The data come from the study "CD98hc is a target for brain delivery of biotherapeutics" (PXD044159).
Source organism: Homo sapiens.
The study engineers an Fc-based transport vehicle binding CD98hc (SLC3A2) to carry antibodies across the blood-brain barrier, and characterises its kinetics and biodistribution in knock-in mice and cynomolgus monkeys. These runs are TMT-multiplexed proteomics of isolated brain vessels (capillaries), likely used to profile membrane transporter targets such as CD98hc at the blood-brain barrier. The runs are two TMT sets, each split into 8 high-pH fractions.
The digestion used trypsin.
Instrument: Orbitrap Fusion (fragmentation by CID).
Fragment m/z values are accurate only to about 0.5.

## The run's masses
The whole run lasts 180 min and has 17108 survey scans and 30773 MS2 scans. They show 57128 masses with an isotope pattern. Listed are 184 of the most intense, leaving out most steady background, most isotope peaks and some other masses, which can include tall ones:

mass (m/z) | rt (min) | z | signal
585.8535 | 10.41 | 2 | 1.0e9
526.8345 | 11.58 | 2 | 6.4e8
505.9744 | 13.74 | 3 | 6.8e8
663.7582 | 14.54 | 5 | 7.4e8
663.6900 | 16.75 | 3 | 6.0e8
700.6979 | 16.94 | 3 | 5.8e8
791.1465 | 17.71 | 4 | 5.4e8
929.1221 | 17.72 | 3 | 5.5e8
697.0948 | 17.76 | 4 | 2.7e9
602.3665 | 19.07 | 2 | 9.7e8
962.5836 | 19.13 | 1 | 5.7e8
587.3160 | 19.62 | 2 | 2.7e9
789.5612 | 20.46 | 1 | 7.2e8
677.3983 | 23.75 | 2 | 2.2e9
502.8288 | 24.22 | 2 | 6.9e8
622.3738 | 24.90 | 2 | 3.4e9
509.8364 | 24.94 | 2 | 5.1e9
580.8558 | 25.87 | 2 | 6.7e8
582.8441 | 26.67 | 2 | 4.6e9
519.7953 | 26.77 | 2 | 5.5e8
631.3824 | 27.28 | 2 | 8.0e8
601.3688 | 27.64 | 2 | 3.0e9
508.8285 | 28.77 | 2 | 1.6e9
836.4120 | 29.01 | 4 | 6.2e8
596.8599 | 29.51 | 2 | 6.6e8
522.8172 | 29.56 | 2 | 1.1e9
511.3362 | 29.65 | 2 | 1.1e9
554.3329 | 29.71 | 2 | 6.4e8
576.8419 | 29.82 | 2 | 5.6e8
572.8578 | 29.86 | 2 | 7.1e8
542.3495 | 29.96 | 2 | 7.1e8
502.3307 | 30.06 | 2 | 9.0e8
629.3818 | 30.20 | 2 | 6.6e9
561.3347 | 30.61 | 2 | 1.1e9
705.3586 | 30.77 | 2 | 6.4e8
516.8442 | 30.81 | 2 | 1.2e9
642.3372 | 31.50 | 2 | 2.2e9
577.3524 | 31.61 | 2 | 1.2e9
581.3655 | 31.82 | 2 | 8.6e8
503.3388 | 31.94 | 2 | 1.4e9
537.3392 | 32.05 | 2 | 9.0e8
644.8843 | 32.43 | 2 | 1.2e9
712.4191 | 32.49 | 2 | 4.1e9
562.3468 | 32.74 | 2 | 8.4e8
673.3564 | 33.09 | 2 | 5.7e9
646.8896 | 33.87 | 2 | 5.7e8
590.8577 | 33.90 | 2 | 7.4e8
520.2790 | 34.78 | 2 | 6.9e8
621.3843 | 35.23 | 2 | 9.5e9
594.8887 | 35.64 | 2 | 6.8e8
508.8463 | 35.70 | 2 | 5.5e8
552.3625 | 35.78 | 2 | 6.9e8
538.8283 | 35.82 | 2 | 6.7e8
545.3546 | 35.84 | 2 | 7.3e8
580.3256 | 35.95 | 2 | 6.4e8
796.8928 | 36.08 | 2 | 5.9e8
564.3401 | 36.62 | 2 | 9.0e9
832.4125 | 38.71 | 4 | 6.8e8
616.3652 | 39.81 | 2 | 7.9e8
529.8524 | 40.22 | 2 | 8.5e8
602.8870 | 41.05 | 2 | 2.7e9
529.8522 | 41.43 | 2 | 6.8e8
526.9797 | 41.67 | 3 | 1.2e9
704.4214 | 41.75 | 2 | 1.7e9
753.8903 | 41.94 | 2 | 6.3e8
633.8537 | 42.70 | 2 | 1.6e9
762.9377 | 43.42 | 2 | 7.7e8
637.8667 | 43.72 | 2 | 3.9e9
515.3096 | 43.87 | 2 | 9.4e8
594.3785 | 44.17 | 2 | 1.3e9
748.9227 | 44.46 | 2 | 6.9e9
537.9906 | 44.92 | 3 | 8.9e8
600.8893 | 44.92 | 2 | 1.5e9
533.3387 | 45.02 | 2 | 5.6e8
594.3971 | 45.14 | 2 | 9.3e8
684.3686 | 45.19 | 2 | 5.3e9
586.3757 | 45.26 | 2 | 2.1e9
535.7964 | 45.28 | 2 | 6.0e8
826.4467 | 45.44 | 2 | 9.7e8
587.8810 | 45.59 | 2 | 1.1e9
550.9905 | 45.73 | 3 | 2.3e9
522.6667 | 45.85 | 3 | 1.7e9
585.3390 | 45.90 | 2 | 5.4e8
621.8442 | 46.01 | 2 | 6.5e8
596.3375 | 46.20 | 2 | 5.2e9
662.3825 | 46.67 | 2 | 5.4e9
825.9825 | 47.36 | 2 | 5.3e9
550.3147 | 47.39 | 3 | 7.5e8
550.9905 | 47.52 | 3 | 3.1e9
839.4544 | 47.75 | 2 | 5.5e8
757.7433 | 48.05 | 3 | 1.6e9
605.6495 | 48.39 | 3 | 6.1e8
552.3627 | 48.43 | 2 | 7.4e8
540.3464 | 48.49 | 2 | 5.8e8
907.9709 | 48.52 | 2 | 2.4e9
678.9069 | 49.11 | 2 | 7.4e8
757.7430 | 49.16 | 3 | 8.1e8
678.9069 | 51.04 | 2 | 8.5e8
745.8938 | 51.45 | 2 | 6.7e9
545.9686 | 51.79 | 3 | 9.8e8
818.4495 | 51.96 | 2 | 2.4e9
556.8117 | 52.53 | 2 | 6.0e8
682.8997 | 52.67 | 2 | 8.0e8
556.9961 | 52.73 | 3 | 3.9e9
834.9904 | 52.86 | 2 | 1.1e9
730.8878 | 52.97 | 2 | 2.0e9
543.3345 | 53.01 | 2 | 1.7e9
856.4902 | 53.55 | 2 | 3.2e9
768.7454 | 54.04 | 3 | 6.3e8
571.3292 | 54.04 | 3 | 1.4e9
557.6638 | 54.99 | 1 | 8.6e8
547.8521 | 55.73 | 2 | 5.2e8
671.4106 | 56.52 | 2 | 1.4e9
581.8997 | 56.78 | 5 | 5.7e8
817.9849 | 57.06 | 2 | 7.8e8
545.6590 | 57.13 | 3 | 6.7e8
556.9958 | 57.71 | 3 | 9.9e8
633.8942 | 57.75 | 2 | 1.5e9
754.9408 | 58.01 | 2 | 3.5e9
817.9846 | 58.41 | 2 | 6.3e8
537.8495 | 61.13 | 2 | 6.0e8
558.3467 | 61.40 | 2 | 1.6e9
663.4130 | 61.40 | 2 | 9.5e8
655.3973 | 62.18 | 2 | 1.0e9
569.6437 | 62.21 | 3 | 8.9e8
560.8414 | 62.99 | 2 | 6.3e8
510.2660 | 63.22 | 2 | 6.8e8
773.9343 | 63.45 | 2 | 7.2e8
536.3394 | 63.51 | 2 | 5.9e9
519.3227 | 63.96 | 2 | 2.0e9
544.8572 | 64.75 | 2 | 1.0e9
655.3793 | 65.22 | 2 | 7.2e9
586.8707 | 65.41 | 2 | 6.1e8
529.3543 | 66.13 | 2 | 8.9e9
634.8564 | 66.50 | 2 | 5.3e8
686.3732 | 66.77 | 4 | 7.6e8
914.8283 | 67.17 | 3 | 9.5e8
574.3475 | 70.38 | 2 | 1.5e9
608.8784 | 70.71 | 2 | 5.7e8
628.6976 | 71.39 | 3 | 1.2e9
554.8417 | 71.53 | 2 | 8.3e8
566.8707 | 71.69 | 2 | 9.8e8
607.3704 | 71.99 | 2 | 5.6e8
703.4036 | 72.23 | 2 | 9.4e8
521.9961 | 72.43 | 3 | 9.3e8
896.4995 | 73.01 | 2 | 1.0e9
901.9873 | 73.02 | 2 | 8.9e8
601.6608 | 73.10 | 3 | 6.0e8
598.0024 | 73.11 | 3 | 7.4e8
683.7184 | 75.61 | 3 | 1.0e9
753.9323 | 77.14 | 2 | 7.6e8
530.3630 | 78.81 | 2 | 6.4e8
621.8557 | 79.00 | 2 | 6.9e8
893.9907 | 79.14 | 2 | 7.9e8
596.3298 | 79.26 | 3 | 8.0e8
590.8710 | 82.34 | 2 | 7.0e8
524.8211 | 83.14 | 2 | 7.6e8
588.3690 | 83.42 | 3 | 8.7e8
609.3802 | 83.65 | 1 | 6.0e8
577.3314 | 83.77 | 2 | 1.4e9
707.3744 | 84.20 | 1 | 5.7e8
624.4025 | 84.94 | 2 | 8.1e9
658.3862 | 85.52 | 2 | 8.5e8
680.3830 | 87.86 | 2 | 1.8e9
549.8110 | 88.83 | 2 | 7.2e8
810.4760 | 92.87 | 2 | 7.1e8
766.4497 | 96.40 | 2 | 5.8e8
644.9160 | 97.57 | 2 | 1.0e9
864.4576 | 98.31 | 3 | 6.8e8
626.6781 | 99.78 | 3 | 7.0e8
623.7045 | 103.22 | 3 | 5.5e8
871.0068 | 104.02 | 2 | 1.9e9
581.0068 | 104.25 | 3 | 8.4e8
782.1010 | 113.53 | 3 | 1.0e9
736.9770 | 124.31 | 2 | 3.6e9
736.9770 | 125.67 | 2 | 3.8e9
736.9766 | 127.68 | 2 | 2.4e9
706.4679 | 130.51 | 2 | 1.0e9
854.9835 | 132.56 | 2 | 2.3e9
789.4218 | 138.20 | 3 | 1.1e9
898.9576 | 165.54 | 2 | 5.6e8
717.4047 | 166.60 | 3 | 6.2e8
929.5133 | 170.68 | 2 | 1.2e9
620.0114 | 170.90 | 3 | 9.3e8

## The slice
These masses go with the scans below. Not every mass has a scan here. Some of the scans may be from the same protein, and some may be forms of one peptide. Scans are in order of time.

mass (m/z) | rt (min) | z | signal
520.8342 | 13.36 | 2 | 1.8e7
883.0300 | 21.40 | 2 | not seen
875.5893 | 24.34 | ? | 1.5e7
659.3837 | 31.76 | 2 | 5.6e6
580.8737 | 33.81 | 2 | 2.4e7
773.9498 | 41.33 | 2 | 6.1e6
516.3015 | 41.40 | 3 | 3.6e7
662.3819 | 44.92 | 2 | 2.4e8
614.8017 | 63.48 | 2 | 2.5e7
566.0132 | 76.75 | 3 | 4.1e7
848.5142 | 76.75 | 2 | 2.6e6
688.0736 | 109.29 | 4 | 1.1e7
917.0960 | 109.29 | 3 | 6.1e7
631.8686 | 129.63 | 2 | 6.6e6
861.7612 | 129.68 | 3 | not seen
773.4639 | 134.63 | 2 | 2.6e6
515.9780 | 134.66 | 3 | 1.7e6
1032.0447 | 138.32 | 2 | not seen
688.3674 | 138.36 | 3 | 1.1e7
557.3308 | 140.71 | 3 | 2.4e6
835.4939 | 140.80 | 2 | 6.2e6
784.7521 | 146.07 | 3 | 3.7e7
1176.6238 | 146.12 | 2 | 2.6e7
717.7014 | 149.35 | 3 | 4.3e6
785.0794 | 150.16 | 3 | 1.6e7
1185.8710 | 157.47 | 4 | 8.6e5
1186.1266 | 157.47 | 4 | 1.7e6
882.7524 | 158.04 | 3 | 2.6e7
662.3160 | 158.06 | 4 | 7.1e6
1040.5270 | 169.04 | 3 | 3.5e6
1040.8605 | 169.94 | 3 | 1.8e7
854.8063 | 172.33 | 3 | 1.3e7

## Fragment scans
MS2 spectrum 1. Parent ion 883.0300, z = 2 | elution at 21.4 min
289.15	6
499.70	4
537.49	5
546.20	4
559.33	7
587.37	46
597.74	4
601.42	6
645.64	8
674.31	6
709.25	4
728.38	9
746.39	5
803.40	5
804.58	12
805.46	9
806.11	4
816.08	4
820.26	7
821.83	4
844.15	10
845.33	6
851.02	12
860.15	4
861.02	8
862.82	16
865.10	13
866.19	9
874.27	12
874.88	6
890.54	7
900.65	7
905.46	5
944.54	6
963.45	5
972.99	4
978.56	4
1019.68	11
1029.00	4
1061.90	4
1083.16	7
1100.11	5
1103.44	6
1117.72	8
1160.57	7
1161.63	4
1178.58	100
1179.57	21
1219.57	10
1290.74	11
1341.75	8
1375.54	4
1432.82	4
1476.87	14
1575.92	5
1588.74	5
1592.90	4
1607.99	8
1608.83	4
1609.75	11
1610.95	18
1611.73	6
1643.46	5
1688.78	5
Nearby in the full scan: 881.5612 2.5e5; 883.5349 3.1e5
Possible sequences:
#1 (tmt)-K(tmt)PHVVTVAGENR | 99%
Annotation: 289.15 -> y2, 546.20 -> y5, 559.33 -> a1, 587.37 -> b1, 728.38 -> y7-H2O, 746.39 -> y7, 803.40 -> b3-H2O, 804.58 -> b3-NH3, 874.27 -> precursor-H2O²⁺, 944.54 -> y9, 1019.68 -> b5, 1160.57 -> y11-H2O, 1178.58 -> y11, 1179.57 -> y11 iso1, 1219.57 -> b7, 1290.74 -> b8, 1476.87 -> b10

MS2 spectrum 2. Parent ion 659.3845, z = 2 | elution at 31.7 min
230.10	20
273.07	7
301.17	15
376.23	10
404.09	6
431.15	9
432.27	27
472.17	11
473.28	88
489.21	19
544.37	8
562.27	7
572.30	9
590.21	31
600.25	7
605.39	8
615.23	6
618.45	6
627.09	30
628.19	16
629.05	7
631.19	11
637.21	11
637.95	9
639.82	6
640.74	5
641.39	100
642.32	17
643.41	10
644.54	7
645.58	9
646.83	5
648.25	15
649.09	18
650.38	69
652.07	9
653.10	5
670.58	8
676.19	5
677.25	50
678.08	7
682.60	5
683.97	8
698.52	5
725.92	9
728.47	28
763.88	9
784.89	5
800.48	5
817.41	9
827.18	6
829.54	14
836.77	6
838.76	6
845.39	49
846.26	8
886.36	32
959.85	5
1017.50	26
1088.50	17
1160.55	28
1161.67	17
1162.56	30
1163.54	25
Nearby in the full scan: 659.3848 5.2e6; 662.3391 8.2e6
Possible sequences:
#1 (tmt)-AMGTSPAPK(tmt) | 99%
Annotation: 273.07 -> a1, 301.17 -> b1, 376.23 -> y1, 404.09 -> a2, 432.27 -> b2, 473.28 -> y2, 489.21 -> b3, 544.37 -> y3, 562.27 -> a4, 572.30 -> b4-H2O, 590.21 -> b4, 641.39 -> y4, 642.32 -> y4 iso1, 650.38 -> precursor-H2O²⁺, 677.25 -> b5, 678.08 -> b5 iso1, 728.47 -> y5, 817.41 -> a7, 829.54 -> y6, 845.39 -> b7, 846.26 -> b7 iso1, 886.36 -> y7, 1017.50 -> y8

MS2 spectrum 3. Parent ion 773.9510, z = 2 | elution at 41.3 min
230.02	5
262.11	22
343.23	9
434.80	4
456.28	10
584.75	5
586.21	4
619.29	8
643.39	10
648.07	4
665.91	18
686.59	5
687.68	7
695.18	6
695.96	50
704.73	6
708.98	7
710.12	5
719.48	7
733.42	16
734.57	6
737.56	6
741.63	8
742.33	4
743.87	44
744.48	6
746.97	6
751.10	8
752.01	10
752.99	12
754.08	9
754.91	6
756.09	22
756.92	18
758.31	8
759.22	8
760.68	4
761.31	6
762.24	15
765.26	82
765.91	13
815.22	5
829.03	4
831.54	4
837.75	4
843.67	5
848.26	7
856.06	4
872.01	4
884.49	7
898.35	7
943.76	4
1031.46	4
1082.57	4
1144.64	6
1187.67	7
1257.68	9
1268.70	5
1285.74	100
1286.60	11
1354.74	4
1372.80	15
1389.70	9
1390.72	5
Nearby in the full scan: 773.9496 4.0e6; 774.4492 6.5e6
Possible sequences:
#1 (tmt)-IIYRPVAGGESR | 90%
Annotation: 262.11 -> y2, 343.23 -> b1, 456.28 -> b2, 619.29 -> b3, 643.39 -> b10²⁺, 758.31 -> b4-NH3, 765.26 -> precursor-H2O²⁺, 765.91 -> precursor-NH3²⁺, 1082.57 -> b8-NH3, 1187.67 -> y11-NH3, 1257.68 -> a10, 1268.70 -> b10-NH3, 1285.74 -> b10, 1286.60 -> b10 iso1, 1354.74 -> b11-H2O, 1372.80 -> b11

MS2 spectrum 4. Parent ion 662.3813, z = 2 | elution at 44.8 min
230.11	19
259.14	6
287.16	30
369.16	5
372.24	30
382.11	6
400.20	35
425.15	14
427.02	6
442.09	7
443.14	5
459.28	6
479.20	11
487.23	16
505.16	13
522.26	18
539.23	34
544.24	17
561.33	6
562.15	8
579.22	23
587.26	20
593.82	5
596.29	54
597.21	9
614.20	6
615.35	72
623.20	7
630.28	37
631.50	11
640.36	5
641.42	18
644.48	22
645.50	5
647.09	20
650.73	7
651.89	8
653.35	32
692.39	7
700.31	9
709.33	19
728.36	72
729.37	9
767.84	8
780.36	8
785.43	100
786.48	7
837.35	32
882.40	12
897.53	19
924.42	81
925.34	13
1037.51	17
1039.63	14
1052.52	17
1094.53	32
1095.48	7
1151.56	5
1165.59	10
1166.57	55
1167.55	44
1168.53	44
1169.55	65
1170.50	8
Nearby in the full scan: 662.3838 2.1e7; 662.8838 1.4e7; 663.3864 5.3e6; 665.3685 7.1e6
Possible sequences:
#1 (tmt)-GISGAIGPP(ox)GPR | 70%
Annotation: 259.14 -> a1, 287.16 -> b1, 372.24 -> a2, 382.11 -> b2-H2O, 400.20 -> b2, 425.15 -> y4-NH3, 442.09 -> y4, 459.28 -> a3, 487.23 -> b3, 522.26 -> y5-NH3, 539.23 -> y5, 544.24 -> b4, 579.22 -> y6-NH3, 587.26 -> a5, 596.29 -> y6, 615.35 -> b5, 653.35 -> precursor-H2O²⁺, 692.39 -> y7-NH3, 709.33 -> y7, 728.36 -> b6, 729.37 -> b6 iso1, 780.36 -> y8, 785.43 -> b7, 786.48 -> b7 iso1, 837.35 -> y9, 882.40 -> b8, 924.42 -> y10, 925.34 -> y10 iso1, 1037.51 -> y11, 1052.52 -> b10

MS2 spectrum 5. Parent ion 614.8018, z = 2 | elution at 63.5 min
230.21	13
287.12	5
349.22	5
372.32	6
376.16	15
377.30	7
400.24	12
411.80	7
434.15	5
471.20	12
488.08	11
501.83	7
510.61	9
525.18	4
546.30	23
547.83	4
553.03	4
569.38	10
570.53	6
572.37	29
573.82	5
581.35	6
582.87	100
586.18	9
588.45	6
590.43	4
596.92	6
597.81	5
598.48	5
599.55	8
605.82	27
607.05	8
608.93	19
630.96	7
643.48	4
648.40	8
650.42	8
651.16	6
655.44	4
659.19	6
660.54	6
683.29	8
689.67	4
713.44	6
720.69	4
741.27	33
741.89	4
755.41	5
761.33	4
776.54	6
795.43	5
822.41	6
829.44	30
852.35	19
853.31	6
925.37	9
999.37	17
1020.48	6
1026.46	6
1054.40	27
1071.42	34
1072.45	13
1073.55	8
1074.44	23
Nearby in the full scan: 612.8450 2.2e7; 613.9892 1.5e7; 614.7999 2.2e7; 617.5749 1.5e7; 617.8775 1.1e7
Possible sequences:
#1 (tmt)-FGFC(cam)PSER | 99%
Annotation: 287.12 -> y2-NH3, 349.22 -> a1, 434.15 -> b2, 471.20 -> y4-NH3, 488.08 -> y4, 581.35 -> b3, 605.82 -> precursor-H2O²⁺, 741.27 -> b4, 852.35 -> y7, 853.31 -> y7 iso1, 925.37 -> b6, 1026.46 -> a7, 1054.40 -> b7

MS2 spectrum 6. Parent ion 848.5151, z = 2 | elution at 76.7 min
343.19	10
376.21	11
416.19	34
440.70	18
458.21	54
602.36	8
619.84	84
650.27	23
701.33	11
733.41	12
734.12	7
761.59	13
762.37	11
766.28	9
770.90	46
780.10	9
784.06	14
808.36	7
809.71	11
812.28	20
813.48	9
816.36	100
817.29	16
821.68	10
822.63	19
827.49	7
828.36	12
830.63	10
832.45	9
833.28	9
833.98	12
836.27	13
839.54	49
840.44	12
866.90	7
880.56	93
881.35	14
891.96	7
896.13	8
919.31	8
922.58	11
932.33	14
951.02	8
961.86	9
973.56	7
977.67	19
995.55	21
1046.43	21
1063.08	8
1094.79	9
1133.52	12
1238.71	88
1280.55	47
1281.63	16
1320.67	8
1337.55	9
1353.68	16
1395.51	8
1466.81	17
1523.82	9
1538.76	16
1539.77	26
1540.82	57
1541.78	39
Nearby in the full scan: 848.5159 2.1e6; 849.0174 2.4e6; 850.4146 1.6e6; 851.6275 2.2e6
Possible sequences:
#1 (tmt)-LDGSVDFK(tmt)K(tmt) | 99%
Annotation: 343.19 -> b1, 376.21 -> y1, 458.21 -> b2, 602.36 -> b4, 619.84 -> y7²⁺, 701.33 -> b5, 733.41 -> y2, 816.36 -> b6, 817.29 -> b6 iso1, 839.54 -> precursor-H2O²⁺, 880.56 -> y3, 995.55 -> y4, 1238.71 -> y7, 1320.67 -> b8, 1353.68 -> y8

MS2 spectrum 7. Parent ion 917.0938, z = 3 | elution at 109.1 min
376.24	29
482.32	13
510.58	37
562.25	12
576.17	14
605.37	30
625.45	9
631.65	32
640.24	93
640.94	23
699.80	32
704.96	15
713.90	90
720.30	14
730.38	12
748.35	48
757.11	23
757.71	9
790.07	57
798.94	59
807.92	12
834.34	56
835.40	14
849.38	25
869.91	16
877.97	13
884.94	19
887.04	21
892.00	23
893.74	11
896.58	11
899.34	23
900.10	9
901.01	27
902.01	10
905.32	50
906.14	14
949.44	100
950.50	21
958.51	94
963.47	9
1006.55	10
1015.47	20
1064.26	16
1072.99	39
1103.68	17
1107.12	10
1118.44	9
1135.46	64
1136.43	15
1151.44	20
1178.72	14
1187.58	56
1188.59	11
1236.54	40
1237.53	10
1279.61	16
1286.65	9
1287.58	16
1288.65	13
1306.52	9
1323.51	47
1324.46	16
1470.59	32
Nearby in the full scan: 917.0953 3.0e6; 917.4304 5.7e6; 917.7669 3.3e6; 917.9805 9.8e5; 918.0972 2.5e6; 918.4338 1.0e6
Possible sequences:
#1 (tmt)-FFTSHNGMQFSTWDNDNDK(tmt) | 99%
Annotation: 376.24 -> y1, 482.32 -> b6²⁺, 510.58 -> b7²⁺, 576.17 -> b8²⁺, 605.37 -> y3, 625.45 -> b3, 640.24 -> b9²⁺, 704.96 -> b10-H2O²⁺, 713.90 -> b10²⁺, 720.30 -> y4, 748.35 -> b11-H2O²⁺, 757.71 -> b11²⁺, 798.94 -> b12-H2O²⁺, 807.92 -> b12²⁺, 834.34 -> y5, 835.40 -> y5 iso1, 849.38 -> b5, 884.94 -> y13-H2O²⁺, 892.00 -> b13-H2O²⁺, 893.74 -> y13²⁺, 901.01 -> b13²⁺, 949.44 -> y6, 950.50 -> y6 iso1, 958.51 -> b14²⁺, 963.47 -> b6, 1006.55 -> b15-H2O²⁺, 1015.47 -> b15²⁺, 1072.99 -> b16²⁺, 1118.44 -> y7-NH3, 1135.46 -> y7, 1136.43 -> y7 iso1, 1151.44 -> b8, 1187.58 -> b18²⁺, 1236.54 -> y8, 1237.53 -> y8 iso1, 1279.61 -> b9, 1306.52 -> y9-NH3, 1323.51 -> y9, 1324.46 -> y9 iso1, 1470.59 -> y10

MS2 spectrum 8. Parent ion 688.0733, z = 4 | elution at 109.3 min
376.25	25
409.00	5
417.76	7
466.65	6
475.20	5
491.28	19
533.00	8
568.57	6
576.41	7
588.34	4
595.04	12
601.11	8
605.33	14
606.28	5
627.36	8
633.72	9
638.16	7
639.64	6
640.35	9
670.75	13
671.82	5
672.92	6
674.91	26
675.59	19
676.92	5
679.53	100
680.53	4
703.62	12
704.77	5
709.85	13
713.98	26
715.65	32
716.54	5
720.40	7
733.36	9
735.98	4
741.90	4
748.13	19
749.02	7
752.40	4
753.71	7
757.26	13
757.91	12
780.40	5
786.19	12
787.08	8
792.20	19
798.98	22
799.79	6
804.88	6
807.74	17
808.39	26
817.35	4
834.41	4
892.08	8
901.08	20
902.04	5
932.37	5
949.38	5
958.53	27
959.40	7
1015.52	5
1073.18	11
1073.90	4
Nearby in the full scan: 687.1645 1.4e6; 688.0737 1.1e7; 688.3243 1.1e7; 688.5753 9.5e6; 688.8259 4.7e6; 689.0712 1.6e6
Same neutral mass as scan 7, at another charge and at about the same time. Recurring here: that scan's b14²⁺, b15²⁺, b16²⁺, y1, y3, y4, y5 and y6.
Possible sequences:
#1 (tmt)-FFTSHNGMQFSTWDNDNDK(tmt) | 99%
Annotation: 376.25 -> y1, 491.28 -> y2, 588.34 -> y3-NH3, 605.33 -> y3, 606.28 -> y3 iso1, 640.35 -> b9²⁺, 713.98 -> b10²⁺, 720.40 -> y4, 735.98 -> y10²⁺, 757.26 -> b11²⁺, 798.98 -> b12-H2O²⁺, 807.74 -> b12²⁺, 817.35 -> y5-NH3, 834.41 -> y5, 892.08 -> b13-H2O²⁺, 901.08 -> b13²⁺, 932.37 -> y6-NH3, 949.38 -> y6, 958.53 -> b14²⁺, 1015.52 -> b15²⁺, 1073.18 -> b16²⁺

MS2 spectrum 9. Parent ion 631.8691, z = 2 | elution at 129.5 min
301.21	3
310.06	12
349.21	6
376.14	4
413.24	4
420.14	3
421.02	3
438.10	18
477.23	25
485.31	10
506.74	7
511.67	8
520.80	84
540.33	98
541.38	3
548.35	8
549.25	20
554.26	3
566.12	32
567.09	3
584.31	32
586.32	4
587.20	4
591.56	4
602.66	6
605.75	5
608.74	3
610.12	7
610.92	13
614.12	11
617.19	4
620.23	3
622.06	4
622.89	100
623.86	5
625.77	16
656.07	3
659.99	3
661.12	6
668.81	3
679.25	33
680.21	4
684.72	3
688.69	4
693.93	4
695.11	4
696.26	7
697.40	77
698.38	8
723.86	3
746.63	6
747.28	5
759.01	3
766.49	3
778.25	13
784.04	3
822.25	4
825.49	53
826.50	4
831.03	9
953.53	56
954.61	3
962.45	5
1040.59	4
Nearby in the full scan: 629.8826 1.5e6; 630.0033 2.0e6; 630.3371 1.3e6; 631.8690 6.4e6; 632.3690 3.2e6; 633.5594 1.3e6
Possible sequences:
#1 (tmt)-AALVIQQSGF | 99%
Annotation: 301.21 -> b1, 310.06 -> y3, 420.14 -> y4-H2O, 438.10 -> y4, 485.31 -> b3, 549.25 -> y5-NH3, 566.12 -> y5, 567.09 -> y5 iso1, 584.31 -> b4, 622.89 -> precursor-H2O²⁺, 679.25 -> y6, 680.21 -> y6 iso1, 697.40 -> b5, 698.38 -> b5 iso1, 778.25 -> y7, 825.49 -> b6, 826.50 -> b6 iso1, 953.53 -> b7, 954.61 -> b7 iso1, 962.45 -> y9, 1040.59 -> b8

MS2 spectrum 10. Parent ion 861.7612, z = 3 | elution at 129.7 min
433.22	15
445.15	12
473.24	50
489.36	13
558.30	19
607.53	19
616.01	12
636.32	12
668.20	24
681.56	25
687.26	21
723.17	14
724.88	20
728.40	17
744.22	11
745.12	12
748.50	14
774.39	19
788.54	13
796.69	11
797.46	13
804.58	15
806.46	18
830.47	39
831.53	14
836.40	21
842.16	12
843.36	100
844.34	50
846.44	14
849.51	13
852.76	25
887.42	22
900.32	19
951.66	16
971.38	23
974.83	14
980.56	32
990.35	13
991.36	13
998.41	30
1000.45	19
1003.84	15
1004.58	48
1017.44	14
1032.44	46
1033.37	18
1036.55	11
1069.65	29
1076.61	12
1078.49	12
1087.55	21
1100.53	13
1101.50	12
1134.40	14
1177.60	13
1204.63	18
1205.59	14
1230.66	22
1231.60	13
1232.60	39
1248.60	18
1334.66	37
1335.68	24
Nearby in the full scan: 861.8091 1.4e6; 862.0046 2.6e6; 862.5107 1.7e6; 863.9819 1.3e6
Possible sequences:
#1 (tmt)-NFASVQGVSLESGSFPSYSAYR picked at isotope +1 | 45%
Annotation: 473.24 -> b2-H2O, 681.56 -> b11²⁺, 724.88 -> b12²⁺, 748.50 -> b5, 843.36 -> y7, 844.34 -> y7 iso1, 990.35 -> y8, 1032.44 -> b8, 1033.37 -> b8 iso1, 1087.55 -> b19²⁺, 1134.40 -> y10, 1204.63 -> b21²⁺ or a10, 1232.60 -> b10

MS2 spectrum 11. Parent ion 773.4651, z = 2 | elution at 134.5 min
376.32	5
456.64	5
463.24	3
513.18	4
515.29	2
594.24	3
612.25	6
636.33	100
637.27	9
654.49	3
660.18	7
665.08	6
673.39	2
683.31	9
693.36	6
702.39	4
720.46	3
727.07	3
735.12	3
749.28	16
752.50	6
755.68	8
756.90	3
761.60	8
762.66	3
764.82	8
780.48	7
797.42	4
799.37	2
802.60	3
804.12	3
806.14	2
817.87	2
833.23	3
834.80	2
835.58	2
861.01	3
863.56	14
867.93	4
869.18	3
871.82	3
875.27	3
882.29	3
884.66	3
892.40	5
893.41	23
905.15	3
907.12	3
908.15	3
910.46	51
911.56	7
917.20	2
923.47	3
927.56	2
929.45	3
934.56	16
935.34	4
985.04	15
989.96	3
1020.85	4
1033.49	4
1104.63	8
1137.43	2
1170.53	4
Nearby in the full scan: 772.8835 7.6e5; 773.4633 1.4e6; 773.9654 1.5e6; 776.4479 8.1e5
Possible sequences:
#1 SLLQAVANLPYK(tmt) | 99%
Annotation: 376.32 -> y1, 513.18 -> b5, 594.24 -> b6-H2O, 612.25 -> b6, 636.33 -> y3, 637.27 -> y3 iso1, 683.31 -> b7, 749.28 -> y4, 797.42 -> b8, 863.56 -> y5, 892.40 -> b9-H2O, 893.41 -> b9-NH3, 910.46 -> b9, 911.56 -> b9 iso1, 934.56 -> y6, 1033.49 -> y7, 1104.63 -> y8, 1170.53 -> b11

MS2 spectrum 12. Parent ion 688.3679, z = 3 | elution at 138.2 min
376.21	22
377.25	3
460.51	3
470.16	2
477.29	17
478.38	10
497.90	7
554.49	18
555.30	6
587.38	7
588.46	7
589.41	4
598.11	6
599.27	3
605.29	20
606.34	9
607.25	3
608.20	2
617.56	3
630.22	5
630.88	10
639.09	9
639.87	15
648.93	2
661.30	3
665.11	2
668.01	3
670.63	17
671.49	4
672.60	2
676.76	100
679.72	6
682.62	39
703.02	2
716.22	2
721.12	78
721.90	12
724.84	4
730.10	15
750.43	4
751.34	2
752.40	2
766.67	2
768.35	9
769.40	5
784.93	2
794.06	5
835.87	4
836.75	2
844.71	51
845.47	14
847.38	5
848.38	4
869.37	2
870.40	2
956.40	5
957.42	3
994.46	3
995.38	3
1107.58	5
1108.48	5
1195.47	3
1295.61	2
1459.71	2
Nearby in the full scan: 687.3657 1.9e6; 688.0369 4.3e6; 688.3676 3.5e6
Possible sequences:
#1 (tmt)-TC(cam)GIADFLSTYQTK(tmt) | 99%
Annotation: 376.21 -> y1, 377.25 -> y1 iso1, 477.29 -> y2, 497.90 -> b7²⁺, 554.49 -> b8²⁺, 587.38 -> y3-H2O, 605.29 -> y3, 606.34 -> y3 iso1, 661.30 -> b4, 682.62 -> precursor-H2O³⁺, 721.12 -> b11-H2O²⁺, 730.10 -> b11²⁺, 768.35 -> y4, 769.40 -> y4 iso1, 794.06 -> b12²⁺, 844.71 -> b13²⁺, 847.38 -> b6, 869.37 -> y5, 956.40 -> y6, 957.42 -> y6 iso1, 994.46 -> b7, 1107.58 -> b8, 1295.61 -> b10

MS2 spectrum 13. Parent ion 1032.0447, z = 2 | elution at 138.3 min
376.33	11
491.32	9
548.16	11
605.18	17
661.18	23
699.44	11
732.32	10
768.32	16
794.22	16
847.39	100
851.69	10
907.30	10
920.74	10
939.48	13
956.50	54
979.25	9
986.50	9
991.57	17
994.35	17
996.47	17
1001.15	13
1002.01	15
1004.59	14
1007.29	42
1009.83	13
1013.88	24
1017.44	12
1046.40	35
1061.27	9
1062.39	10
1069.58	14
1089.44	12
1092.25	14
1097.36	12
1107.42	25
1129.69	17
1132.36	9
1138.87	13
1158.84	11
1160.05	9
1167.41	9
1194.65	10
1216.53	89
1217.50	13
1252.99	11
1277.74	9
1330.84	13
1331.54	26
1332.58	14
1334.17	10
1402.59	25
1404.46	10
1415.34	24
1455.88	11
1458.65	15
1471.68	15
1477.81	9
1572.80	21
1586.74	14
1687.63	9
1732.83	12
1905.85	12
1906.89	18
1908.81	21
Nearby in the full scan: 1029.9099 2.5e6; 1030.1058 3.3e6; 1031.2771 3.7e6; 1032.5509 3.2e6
Same neutral mass as scan 12, in a different charge state and at about the same time. Recurring here: that scan's b4, b6, b7, b8, y3, y4 and y6.
Possible sequences:
#1 (tmt)-TC(cam)GIADFLSTYQTK(tmt) | 99%
Annotation: 548.16 -> b3, 605.18 -> y3, 661.18 -> b4, 732.32 -> b5, 768.32 -> y4, 847.39 -> b6, 956.50 -> y6, 994.35 -> b7, 1069.58 -> y7, 1089.44 -> b8-H2O, 1107.42 -> b8, 1216.53 -> y8, 1217.50 -> y8 iso1, 1331.54 -> y9, 1332.58 -> y9 iso1, 1402.59 -> y10, 1458.65 -> b11, 1572.80 -> y12, 1586.74 -> b12, 1687.63 -> b13, 1732.83 -> y13

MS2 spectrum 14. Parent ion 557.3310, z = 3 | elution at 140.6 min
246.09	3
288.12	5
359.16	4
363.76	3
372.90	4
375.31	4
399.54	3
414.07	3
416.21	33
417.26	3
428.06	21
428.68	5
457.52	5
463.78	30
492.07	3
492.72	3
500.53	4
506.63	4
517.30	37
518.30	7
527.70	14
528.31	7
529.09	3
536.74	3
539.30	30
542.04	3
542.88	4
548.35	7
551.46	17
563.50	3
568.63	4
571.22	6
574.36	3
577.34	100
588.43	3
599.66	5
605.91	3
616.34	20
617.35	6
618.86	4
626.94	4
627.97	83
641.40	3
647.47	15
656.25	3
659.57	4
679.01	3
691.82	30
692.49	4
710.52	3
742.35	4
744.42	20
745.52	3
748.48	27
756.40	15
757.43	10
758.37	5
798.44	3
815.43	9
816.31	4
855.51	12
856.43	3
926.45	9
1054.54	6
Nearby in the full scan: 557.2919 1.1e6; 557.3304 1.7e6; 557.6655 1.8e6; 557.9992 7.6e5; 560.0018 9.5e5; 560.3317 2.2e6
Possible sequences:
#1 (tmt)-LGLGADVAQVTGALR | 99%
Annotation: 288.12 -> y2, 359.16 -> y3, 416.21 -> y4, 417.26 -> y4 iso1, 428.06 -> b7²⁺, 463.78 -> b8²⁺, 517.30 -> y5, 518.30 -> y5 iso1, 527.70 -> b9²⁺, 577.34 -> b10²⁺, 616.34 -> y6, 617.35 -> y6 iso1, 627.97 -> b11²⁺, 641.40 -> b5, 647.47 -> b12-H2O²⁺, 691.82 -> b13²⁺, 744.42 -> y7, 745.52 -> y7 iso1, 748.48 -> b14²⁺, 756.40 -> b6, 798.44 -> y8-NH3, 815.43 -> y8, 816.31 -> y8 iso1, 855.51 -> b7, 856.43 -> b7 iso1, 926.45 -> b8, 1054.54 -> b9

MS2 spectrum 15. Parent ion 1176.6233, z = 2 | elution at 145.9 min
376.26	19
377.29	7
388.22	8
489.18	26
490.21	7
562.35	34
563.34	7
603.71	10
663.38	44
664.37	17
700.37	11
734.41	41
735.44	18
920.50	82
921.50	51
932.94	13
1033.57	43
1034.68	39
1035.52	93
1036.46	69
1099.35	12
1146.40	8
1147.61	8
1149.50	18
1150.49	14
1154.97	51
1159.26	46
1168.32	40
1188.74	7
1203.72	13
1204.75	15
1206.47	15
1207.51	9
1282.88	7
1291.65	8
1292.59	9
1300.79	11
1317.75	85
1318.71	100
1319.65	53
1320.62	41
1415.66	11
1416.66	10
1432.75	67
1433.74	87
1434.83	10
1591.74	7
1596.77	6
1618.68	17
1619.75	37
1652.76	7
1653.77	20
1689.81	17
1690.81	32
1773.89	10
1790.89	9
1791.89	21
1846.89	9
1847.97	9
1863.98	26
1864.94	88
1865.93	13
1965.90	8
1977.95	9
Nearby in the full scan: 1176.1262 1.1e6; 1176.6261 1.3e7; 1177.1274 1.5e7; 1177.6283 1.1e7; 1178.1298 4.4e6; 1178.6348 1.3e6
Possible sequences:
#1 (tmt)-ASTPNGYDNGIIWATWK(tmt) | 99%
Annotation: 376.26 -> y1, 377.29 -> y1 iso1, 388.22 -> b2, 489.18 -> b3, 490.21 -> b3 iso1, 562.35 -> y2, 563.34 -> y2 iso1, 663.38 -> y3, 664.37 -> y3 iso1, 700.37 -> b5, 734.41 -> y4, 735.44 -> y4 iso1, 920.50 -> y5 or b7, 932.94 -> y14²⁺, 1033.57 -> y6, 1035.52 -> b8, 1036.46 -> b8 iso1, 1149.50 -> b9, 1150.49 -> b9 iso1, 1188.74 -> b10-H2O, 1203.72 -> y8, 1206.47 -> b10, 1207.51 -> b10 iso1, 1291.65 -> a11, 1300.79 -> y9-NH3, 1317.75 -> y9, 1415.66 -> b12-NH3, 1416.66 -> b12-NH3 iso1, 1432.75 -> y10, 1618.68 -> b13, 1652.76 -> y12, 1689.81 -> b14, 1773.89 -> b15-NH3, 1790.89 -> b15, 1846.89 -> y14-NH3, 1847.97 -> y14-NH3 iso1, 1863.98 -> y14

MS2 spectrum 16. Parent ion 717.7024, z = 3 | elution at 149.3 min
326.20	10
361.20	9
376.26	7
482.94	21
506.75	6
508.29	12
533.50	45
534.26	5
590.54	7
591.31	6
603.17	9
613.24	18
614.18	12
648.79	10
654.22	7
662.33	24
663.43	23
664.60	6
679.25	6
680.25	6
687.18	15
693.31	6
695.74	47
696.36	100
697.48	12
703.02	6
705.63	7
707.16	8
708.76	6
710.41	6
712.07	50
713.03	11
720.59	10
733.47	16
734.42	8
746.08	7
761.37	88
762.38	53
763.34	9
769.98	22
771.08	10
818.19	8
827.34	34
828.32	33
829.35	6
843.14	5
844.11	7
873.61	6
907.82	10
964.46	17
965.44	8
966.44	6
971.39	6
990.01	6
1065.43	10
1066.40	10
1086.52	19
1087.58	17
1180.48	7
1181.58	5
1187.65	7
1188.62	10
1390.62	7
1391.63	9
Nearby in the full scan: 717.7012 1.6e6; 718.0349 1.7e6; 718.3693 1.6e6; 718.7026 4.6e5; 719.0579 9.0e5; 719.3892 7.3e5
Possible sequences:
#1 (tmt)-MFPGVPLDTHDVFQYR | 99%
Annotation: 361.20 -> b1, 482.94 -> y7²⁺, 508.29 -> b2, 533.50 -> y8²⁺, 613.24 -> y4, 662.33 -> b4, 695.74 -> y11²⁺, 720.59 -> b11²⁺, 761.37 -> b5, 762.38 -> b5 iso1, 769.98 -> b12²⁺, 827.34 -> y6, 907.82 -> b14²⁺, 964.46 -> y7, 965.44 -> y7 iso1, 971.39 -> b7, 1065.43 -> y8, 1086.52 -> b8, 1087.58 -> b8 iso1, 1180.48 -> y9, 1181.58 -> y9 iso1, 1187.65 -> b9, 1390.62 -> y11

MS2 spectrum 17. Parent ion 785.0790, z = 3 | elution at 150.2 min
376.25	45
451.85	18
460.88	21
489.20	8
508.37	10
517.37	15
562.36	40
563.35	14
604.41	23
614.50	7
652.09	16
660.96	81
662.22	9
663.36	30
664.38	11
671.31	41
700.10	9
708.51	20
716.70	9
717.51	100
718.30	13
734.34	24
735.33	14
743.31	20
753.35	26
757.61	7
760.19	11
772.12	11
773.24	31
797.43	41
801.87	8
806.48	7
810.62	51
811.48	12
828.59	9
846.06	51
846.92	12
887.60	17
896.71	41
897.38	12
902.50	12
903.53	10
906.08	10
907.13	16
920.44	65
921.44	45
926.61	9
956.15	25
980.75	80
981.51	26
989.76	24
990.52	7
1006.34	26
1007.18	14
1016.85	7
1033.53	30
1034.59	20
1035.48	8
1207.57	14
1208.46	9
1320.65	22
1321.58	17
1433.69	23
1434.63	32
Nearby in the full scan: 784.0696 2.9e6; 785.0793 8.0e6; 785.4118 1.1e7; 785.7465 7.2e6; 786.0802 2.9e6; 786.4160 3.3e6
Against scan 15, this peptide measures about 0.98 Da heavier. Recurring here: scan 15's b3, y1, y2, y3, y4 and y6.
Possible sequences:
#1 (tmt)-ASTPN(deam)GYDNGIIWATWK(tmt) | 50%
#2 (tmt)-ASTPNGYDN(deam)GIIWATWK(tmt) | 35%
Same sequence; the site is what is uncertain.
Annotation (top candidate): 376.25 -> y1, 460.88 -> y5²⁺, 489.20 -> b3, 517.37 -> y6²⁺, 562.36 -> y2, 563.35 -> y2 iso1, 604.41 -> b10²⁺, 660.96 -> b11²⁺, 663.36 -> y3, 664.38 -> y3 iso1, 717.51 -> b12²⁺, 734.34 -> y4, 735.33 -> y4 iso1, 810.62 -> b13²⁺, 846.06 -> b14²⁺, 887.60 -> b15-H2O²⁺, 896.71 -> b15²⁺, 902.50 -> y5-H2O, 920.44 -> y5, 980.75 -> b16-H2O²⁺, 989.76 -> b16²⁺, 1033.53 -> y6, 1034.59 -> y6 iso1, 1207.57 -> b10, 1208.46 -> b10 iso1, 1320.65 -> b11, 1321.58 -> b11 iso1, 1433.69 -> b12

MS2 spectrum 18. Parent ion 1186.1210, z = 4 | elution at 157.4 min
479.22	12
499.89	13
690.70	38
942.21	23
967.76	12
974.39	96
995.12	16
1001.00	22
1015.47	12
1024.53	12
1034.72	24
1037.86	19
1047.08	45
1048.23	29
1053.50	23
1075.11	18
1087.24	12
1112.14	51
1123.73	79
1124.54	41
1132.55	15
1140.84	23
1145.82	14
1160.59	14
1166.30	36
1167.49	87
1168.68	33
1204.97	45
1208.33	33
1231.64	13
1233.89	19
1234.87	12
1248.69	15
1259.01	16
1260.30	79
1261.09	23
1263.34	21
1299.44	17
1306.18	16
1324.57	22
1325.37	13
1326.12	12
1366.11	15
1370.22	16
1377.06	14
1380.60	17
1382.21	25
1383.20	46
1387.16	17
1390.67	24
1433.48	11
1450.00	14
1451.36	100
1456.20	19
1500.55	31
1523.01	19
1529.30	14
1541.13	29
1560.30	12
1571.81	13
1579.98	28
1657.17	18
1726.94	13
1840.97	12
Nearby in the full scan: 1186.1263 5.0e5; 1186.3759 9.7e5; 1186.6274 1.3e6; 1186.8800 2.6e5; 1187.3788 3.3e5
Possible sequences:
#1 (tmt)-DLFSQ(deam)TLYTVSVSAVHDEGESPPVTAQETTRPVPAPTNLK(tmt) | 25%
#2 (tmt)-DLFSQTLYTVSVSAVHDEGESPPVTAQETTRPVPAPTNLK(tmt) picked at isotope +1 | 5%
Annotation (top candidate): 967.76 -> y25³⁺, 1024.53 -> y27³⁺, 1053.50 -> y28³⁺, 1075.11 -> y18²⁺, 1112.14 -> b18²⁺, 1123.73 -> y19²⁺, 1140.84 -> b19²⁺, 1167.49 -> y20²⁺, 1204.97 -> b20²⁺, 1231.64 -> y21²⁺, 1248.69 -> b21²⁺, 1260.30 -> y22²⁺, 1324.57 -> y23²⁺, 1380.60 -> b37³⁺ or b10-H2O, 1382.21 -> y24²⁺, 1456.20 -> b39³⁺, 1500.55 -> y26²⁺

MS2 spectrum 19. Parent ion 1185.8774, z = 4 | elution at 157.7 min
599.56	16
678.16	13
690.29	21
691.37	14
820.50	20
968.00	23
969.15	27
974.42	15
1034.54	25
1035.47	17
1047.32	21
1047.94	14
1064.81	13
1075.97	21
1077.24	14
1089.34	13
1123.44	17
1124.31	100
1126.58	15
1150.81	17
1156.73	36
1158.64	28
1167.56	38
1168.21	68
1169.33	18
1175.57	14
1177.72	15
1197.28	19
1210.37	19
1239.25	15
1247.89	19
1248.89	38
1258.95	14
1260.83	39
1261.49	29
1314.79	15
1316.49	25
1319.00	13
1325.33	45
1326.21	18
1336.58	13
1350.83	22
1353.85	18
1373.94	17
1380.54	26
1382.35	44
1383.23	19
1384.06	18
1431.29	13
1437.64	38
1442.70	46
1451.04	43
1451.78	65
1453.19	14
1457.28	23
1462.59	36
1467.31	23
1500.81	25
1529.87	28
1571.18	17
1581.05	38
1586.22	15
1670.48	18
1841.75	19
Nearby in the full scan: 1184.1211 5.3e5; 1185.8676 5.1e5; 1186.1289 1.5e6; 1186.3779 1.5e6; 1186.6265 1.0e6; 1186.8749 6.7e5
Possible sequences:
#1 (tmt)-DLFSQTLYTVSVSAVHDEGESPPVTAQETTRPVPAPTNLK(tmt) | 90%
Annotation: 820.50 -> b5, 1034.54 -> b7, 1035.47 -> b7 iso1, 1047.32 -> b17²⁺ or y28-H2O³⁺, 1167.56 -> y20²⁺, 1239.25 -> b21-H2O²⁺, 1382.35 -> y24²⁺, 1451.04 -> y25²⁺

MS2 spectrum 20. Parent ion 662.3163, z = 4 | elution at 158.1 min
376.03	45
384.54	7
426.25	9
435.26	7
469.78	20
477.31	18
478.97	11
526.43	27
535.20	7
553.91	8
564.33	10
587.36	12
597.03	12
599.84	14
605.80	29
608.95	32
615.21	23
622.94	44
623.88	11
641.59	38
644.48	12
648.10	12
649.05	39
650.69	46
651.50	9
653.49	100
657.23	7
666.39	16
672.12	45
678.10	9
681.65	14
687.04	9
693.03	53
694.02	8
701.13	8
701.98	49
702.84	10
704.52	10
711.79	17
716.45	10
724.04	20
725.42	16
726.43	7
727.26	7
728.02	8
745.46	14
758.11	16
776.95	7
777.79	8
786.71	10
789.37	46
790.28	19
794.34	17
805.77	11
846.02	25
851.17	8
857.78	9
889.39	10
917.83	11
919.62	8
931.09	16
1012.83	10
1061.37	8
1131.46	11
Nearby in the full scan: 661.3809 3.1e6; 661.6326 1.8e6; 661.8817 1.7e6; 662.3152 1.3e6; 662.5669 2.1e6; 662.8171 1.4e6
Against scan 12, this peptide measures about 583.15 Da heavier. The peaks in common include that scan's y1 and y2. Shifted by that mass, divided by the ion's charge: scan 12's b7²⁺ to 789.37 (b14²⁺ here), b8²⁺ to 846.02 (b15²⁺ here).
Possible sequences:
#1 FGSYC(cam)PTTC(cam)GIADFLSTYQTK(tmt) | 99%
Annotation: 376.03 -> y1, 435.26 -> y5²⁺, 477.31 -> y2, 478.97 -> y6²⁺, 535.20 -> y7²⁺, 587.36 -> y3-H2O or a5, 608.95 -> y8²⁺, 615.21 -> b5, 622.94 -> b11²⁺, 666.39 -> y9²⁺, 701.98 -> y10²⁺, 777.79 -> y12-H2O²⁺, 789.37 -> b14²⁺, 846.02 -> b15²⁺, 889.39 -> b16²⁺, 917.83 -> y14²⁺, 931.09 -> b17-H2O²⁺, 1131.46 -> b10

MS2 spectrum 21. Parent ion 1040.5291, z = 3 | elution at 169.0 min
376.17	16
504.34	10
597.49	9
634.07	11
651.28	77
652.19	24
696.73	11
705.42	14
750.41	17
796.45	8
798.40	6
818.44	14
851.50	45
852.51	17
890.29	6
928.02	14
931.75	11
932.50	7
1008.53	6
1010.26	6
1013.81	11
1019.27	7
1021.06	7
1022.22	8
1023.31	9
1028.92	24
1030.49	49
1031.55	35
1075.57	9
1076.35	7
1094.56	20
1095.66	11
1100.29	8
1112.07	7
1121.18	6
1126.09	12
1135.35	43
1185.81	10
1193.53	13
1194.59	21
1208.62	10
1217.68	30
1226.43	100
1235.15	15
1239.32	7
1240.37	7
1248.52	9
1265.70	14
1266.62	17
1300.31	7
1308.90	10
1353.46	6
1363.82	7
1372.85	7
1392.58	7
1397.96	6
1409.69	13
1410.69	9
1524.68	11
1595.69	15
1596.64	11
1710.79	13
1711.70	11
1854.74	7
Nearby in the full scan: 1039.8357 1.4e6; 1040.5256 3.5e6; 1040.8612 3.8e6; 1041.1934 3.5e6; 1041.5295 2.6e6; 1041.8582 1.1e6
Possible sequences:
#1 (tmt)-ANQQFLVYC(cam)EIDGSGNGWTVFQK(tmt) | 99%
Annotation: 376.17 -> y1, 504.34 -> y2, 597.49 -> b8²⁺, 651.28 -> y3, 652.19 -> y3 iso1, 705.42 -> y11²⁺, 750.41 -> y4, 798.40 -> b11²⁺, 818.44 -> b5, 851.50 -> y5, 852.51 -> y5 iso1, 928.02 -> b14²⁺, 1013.81 -> b16²⁺, 1030.49 -> b7, 1031.55 -> b7 iso1, 1094.56 -> y7, 1095.66 -> y7 iso1, 1126.09 -> b18-H2O²⁺, 1135.35 -> b18²⁺, 1185.81 -> b19²⁺, 1193.53 -> b8, 1208.62 -> y8, 1226.43 -> b20-H2O²⁺, 1235.15 -> b20²⁺, 1248.52 -> y9-NH3, 1265.70 -> y9, 1308.90 -> b21²⁺, 1363.82 -> b22-H2O²⁺, 1372.85 -> b22²⁺, 1392.58 -> y11-NH3, 1409.69 -> y11, 1410.69 -> y11 iso1, 1524.68 -> y12, 1595.69 -> b11, 1596.64 -> b11 iso1, 1710.79 -> b12, 1711.70 -> b12 iso1, 1854.74 -> b14

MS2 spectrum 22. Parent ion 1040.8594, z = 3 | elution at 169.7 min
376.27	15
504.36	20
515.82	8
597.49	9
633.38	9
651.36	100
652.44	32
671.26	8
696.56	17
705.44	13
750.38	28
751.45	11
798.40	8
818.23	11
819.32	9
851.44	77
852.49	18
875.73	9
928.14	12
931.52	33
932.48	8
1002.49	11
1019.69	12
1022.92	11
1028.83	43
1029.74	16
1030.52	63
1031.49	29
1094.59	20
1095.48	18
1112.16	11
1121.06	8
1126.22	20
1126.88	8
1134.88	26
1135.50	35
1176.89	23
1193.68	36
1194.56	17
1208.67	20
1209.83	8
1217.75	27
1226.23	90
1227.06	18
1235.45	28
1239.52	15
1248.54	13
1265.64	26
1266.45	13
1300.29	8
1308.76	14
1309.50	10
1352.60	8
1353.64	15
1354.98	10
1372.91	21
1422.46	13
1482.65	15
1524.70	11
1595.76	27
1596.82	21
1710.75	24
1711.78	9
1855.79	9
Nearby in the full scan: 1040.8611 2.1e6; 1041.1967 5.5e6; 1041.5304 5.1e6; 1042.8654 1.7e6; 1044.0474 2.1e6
Possible sequences:
#1 (tmt)-ANQQFLVYC(cam)EIDGSGNGWTVFQK(tmt) picked at isotope +1 | 90%
Annotation: 376.27 -> y1, 504.36 -> y2, 515.82 -> b7²⁺, 597.49 -> b8²⁺, 633.38 -> y3-H2O or y9²⁺, 651.36 -> y3, 652.44 -> y3 iso1, 671.26 -> b4, 696.56 -> y11-H2O²⁺, 705.44 -> y11²⁺, 750.38 -> y4, 751.45 -> y4 iso1, 798.40 -> b11²⁺, 851.44 -> y5, 852.49 -> y5 iso1, 928.14 -> b14²⁺, 931.52 -> b6, 932.48 -> b6 iso1, 1030.52 -> b7, 1031.49 -> b7 iso1, 1094.59 -> y7, 1126.22 -> b18-H2O²⁺, 1126.88 -> b18-NH3²⁺, 1135.50 -> b18²⁺, 1193.68 -> b8, 1194.56 -> b8 iso1, 1208.67 -> y8, 1209.83 -> y8 iso1, 1226.23 -> b20-H2O²⁺, 1235.45 -> b20²⁺, 1248.54 -> y9-NH3, 1265.64 -> y9, 1266.45 -> y9 iso1, 1308.76 -> b21²⁺, 1352.60 -> y10, 1353.64 -> b9, 1372.91 -> b22²⁺, 1482.65 -> b10, 1524.70 -> y12, 1595.76 -> b11, 1596.82 -> b11 iso1, 1710.75 -> b12, 1711.78 -> b12 iso1

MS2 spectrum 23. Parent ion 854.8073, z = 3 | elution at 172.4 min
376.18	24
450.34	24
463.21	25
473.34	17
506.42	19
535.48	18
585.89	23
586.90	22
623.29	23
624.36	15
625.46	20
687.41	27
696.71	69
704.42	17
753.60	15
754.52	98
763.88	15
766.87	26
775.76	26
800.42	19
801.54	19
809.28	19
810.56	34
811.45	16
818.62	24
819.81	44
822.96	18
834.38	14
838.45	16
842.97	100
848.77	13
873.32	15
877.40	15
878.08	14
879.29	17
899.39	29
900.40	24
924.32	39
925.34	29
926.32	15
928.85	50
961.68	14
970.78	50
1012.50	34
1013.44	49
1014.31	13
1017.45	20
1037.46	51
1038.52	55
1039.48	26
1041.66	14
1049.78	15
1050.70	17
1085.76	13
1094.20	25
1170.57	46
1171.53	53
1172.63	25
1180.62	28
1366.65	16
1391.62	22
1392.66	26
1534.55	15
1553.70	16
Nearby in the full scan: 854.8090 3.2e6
Possible sequences:
#1 (tmt)-ISEQIVIGTPGTVLDWC(cam)SK(tmt) picked at isotope +1 | 75%
Annotation: 376.18 -> y1, 450.34 -> b6²⁺, 463.21 -> y2, 585.89 -> b9²⁺, 623.29 -> y3, 625.46 -> b10-H2O²⁺, 687.41 -> b4 or y10-H2O²⁺, 696.71 -> y10²⁺, 704.42 -> b12-H2O²⁺, 775.76 -> y12²⁺, 800.42 -> b5, 809.28 -> y4, 810.56 -> b14-H2O²⁺, 819.81 -> b14²⁺, 822.96 -> y13-H2O²⁺, 877.40 -> b15²⁺, 899.39 -> b6, 924.32 -> y5, 925.34 -> y5 iso1, 1012.50 -> b7, 1037.46 -> y6, 1170.57 -> b9, 1391.62 -> y10

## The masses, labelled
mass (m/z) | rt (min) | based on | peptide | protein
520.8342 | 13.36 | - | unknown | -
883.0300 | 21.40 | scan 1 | (tmt)-K(tmt)PHVVTVAGENR | SUPT6H
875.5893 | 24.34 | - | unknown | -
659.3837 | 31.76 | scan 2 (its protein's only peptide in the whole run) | (tmt)-AMGTSPAPK(tmt) | PIK3C2B (rests on one peptide)
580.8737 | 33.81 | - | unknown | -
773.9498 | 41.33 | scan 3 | (tmt)-IIYRPVAGGESR | COL12A1
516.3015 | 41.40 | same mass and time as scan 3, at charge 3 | (tmt)-IIYRPVAGGESR | COL12A1
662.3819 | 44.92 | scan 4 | (tmt)-GISGAIGPP(ox)GPR (uncertain) | COL12A1, if the peptide is right
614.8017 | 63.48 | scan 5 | (tmt)-FGFC(cam)PSER | MMP9
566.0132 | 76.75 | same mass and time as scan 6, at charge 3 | (tmt)-LDGSVDFK(tmt)K(tmt) | FGG
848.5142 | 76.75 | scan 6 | (tmt)-LDGSVDFK(tmt)K(tmt) | FGG
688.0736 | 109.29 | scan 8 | (tmt)-FFTSHNGMQFSTWDNDNDK(tmt) | FGG
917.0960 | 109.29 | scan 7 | (tmt)-FFTSHNGMQFSTWDNDNDK(tmt) | FGG
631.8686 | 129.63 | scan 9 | (tmt)-AALVIQQSGF | COL12A1
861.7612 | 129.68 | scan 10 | (tmt)-NFASVQGVSLESGSFPSYSAYR picked at isotope +1 (only a guess) | COL12A1, if the peptide is right
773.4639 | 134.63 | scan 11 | SLLQAVANLPYK(tmt) | COL12A1
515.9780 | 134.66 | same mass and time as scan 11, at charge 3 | SLLQAVANLPYK(tmt) | COL12A1
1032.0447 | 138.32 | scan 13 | (tmt)-TC(cam)GIADFLSTYQTK(tmt) | FGG
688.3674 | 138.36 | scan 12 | (tmt)-TC(cam)GIADFLSTYQTK(tmt) | FGG
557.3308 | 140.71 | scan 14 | (tmt)-LGLGADVAQVTGALR | MMP9
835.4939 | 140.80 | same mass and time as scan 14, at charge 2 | (tmt)-LGLGADVAQVTGALR | MMP9
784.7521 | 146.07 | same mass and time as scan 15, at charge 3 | (tmt)-ASTPNGYDNGIIWATWK(tmt) | FGG
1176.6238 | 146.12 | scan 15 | (tmt)-ASTPNGYDNGIIWATWK(tmt) | FGG
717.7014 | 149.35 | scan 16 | (tmt)-MFPGVPLDTHDVFQYR | MMP9
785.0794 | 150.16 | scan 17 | (tmt)-ASTPN(deam)GYDNGIIWATWK(tmt) (site uncertain) | FGG
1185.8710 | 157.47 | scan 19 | (tmt)-DLFSQTLYTVSVSAVHDEGESPPVTAQETTRPVPAPTNLK(tmt) | COL12A1
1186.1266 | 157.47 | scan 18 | (tmt)-DLFSQ(deam)TLYTVSVSAVHDEGESPPVTAQETTRPVPAPTNLK(tmt) (only a guess) | COL12A1, if the peptide is right
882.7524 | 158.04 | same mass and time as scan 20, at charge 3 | FGSYC(cam)PTTC(cam)GIADFLSTYQTK(tmt) | FGG
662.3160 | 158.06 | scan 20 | FGSYC(cam)PTTC(cam)GIADFLSTYQTK(tmt) | FGG
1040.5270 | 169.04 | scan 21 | (tmt)-ANQQFLVYC(cam)EIDGSGNGWTVFQK(tmt) | FGG
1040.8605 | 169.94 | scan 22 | (tmt)-ANQQFLVYC(cam)EIDGSGNGWTVFQK(tmt) picked at isotope +1 | FGG
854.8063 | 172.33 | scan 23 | (tmt)-ISEQIVIGTPGTVLDWC(cam)SK(tmt) picked at isotope +1 (uncertain) | DDX19A (or a close relative), if the peptide is right

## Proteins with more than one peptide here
- Scans 3, 9, 11 and 19: 4 peptides of Collagen alpha-1(XII) chain (COL12A1, Q99715). These scans cover residues 755-766, 1261-1272, 1623-1662 and 2444-2453 of its 3063 residues. Scans 4, 10 and 18 may belong here too.
- Scans 5, 14 and 16: 3 peptides of Matrix metalloproteinase-9 (MMP9, P14780). These scans cover residues 268-275, 604-618 and 653-668 of its 707 residues.
- Scans 6, 7, 8, 12, 13, 15, 17, 20, 21 and 22: 6 peptides of Fibrinogen gamma chain (FGG, P02679). These scans cover residues 41-61, 200-222, 224-232, 329-347 and 383-399 of its 453 residues.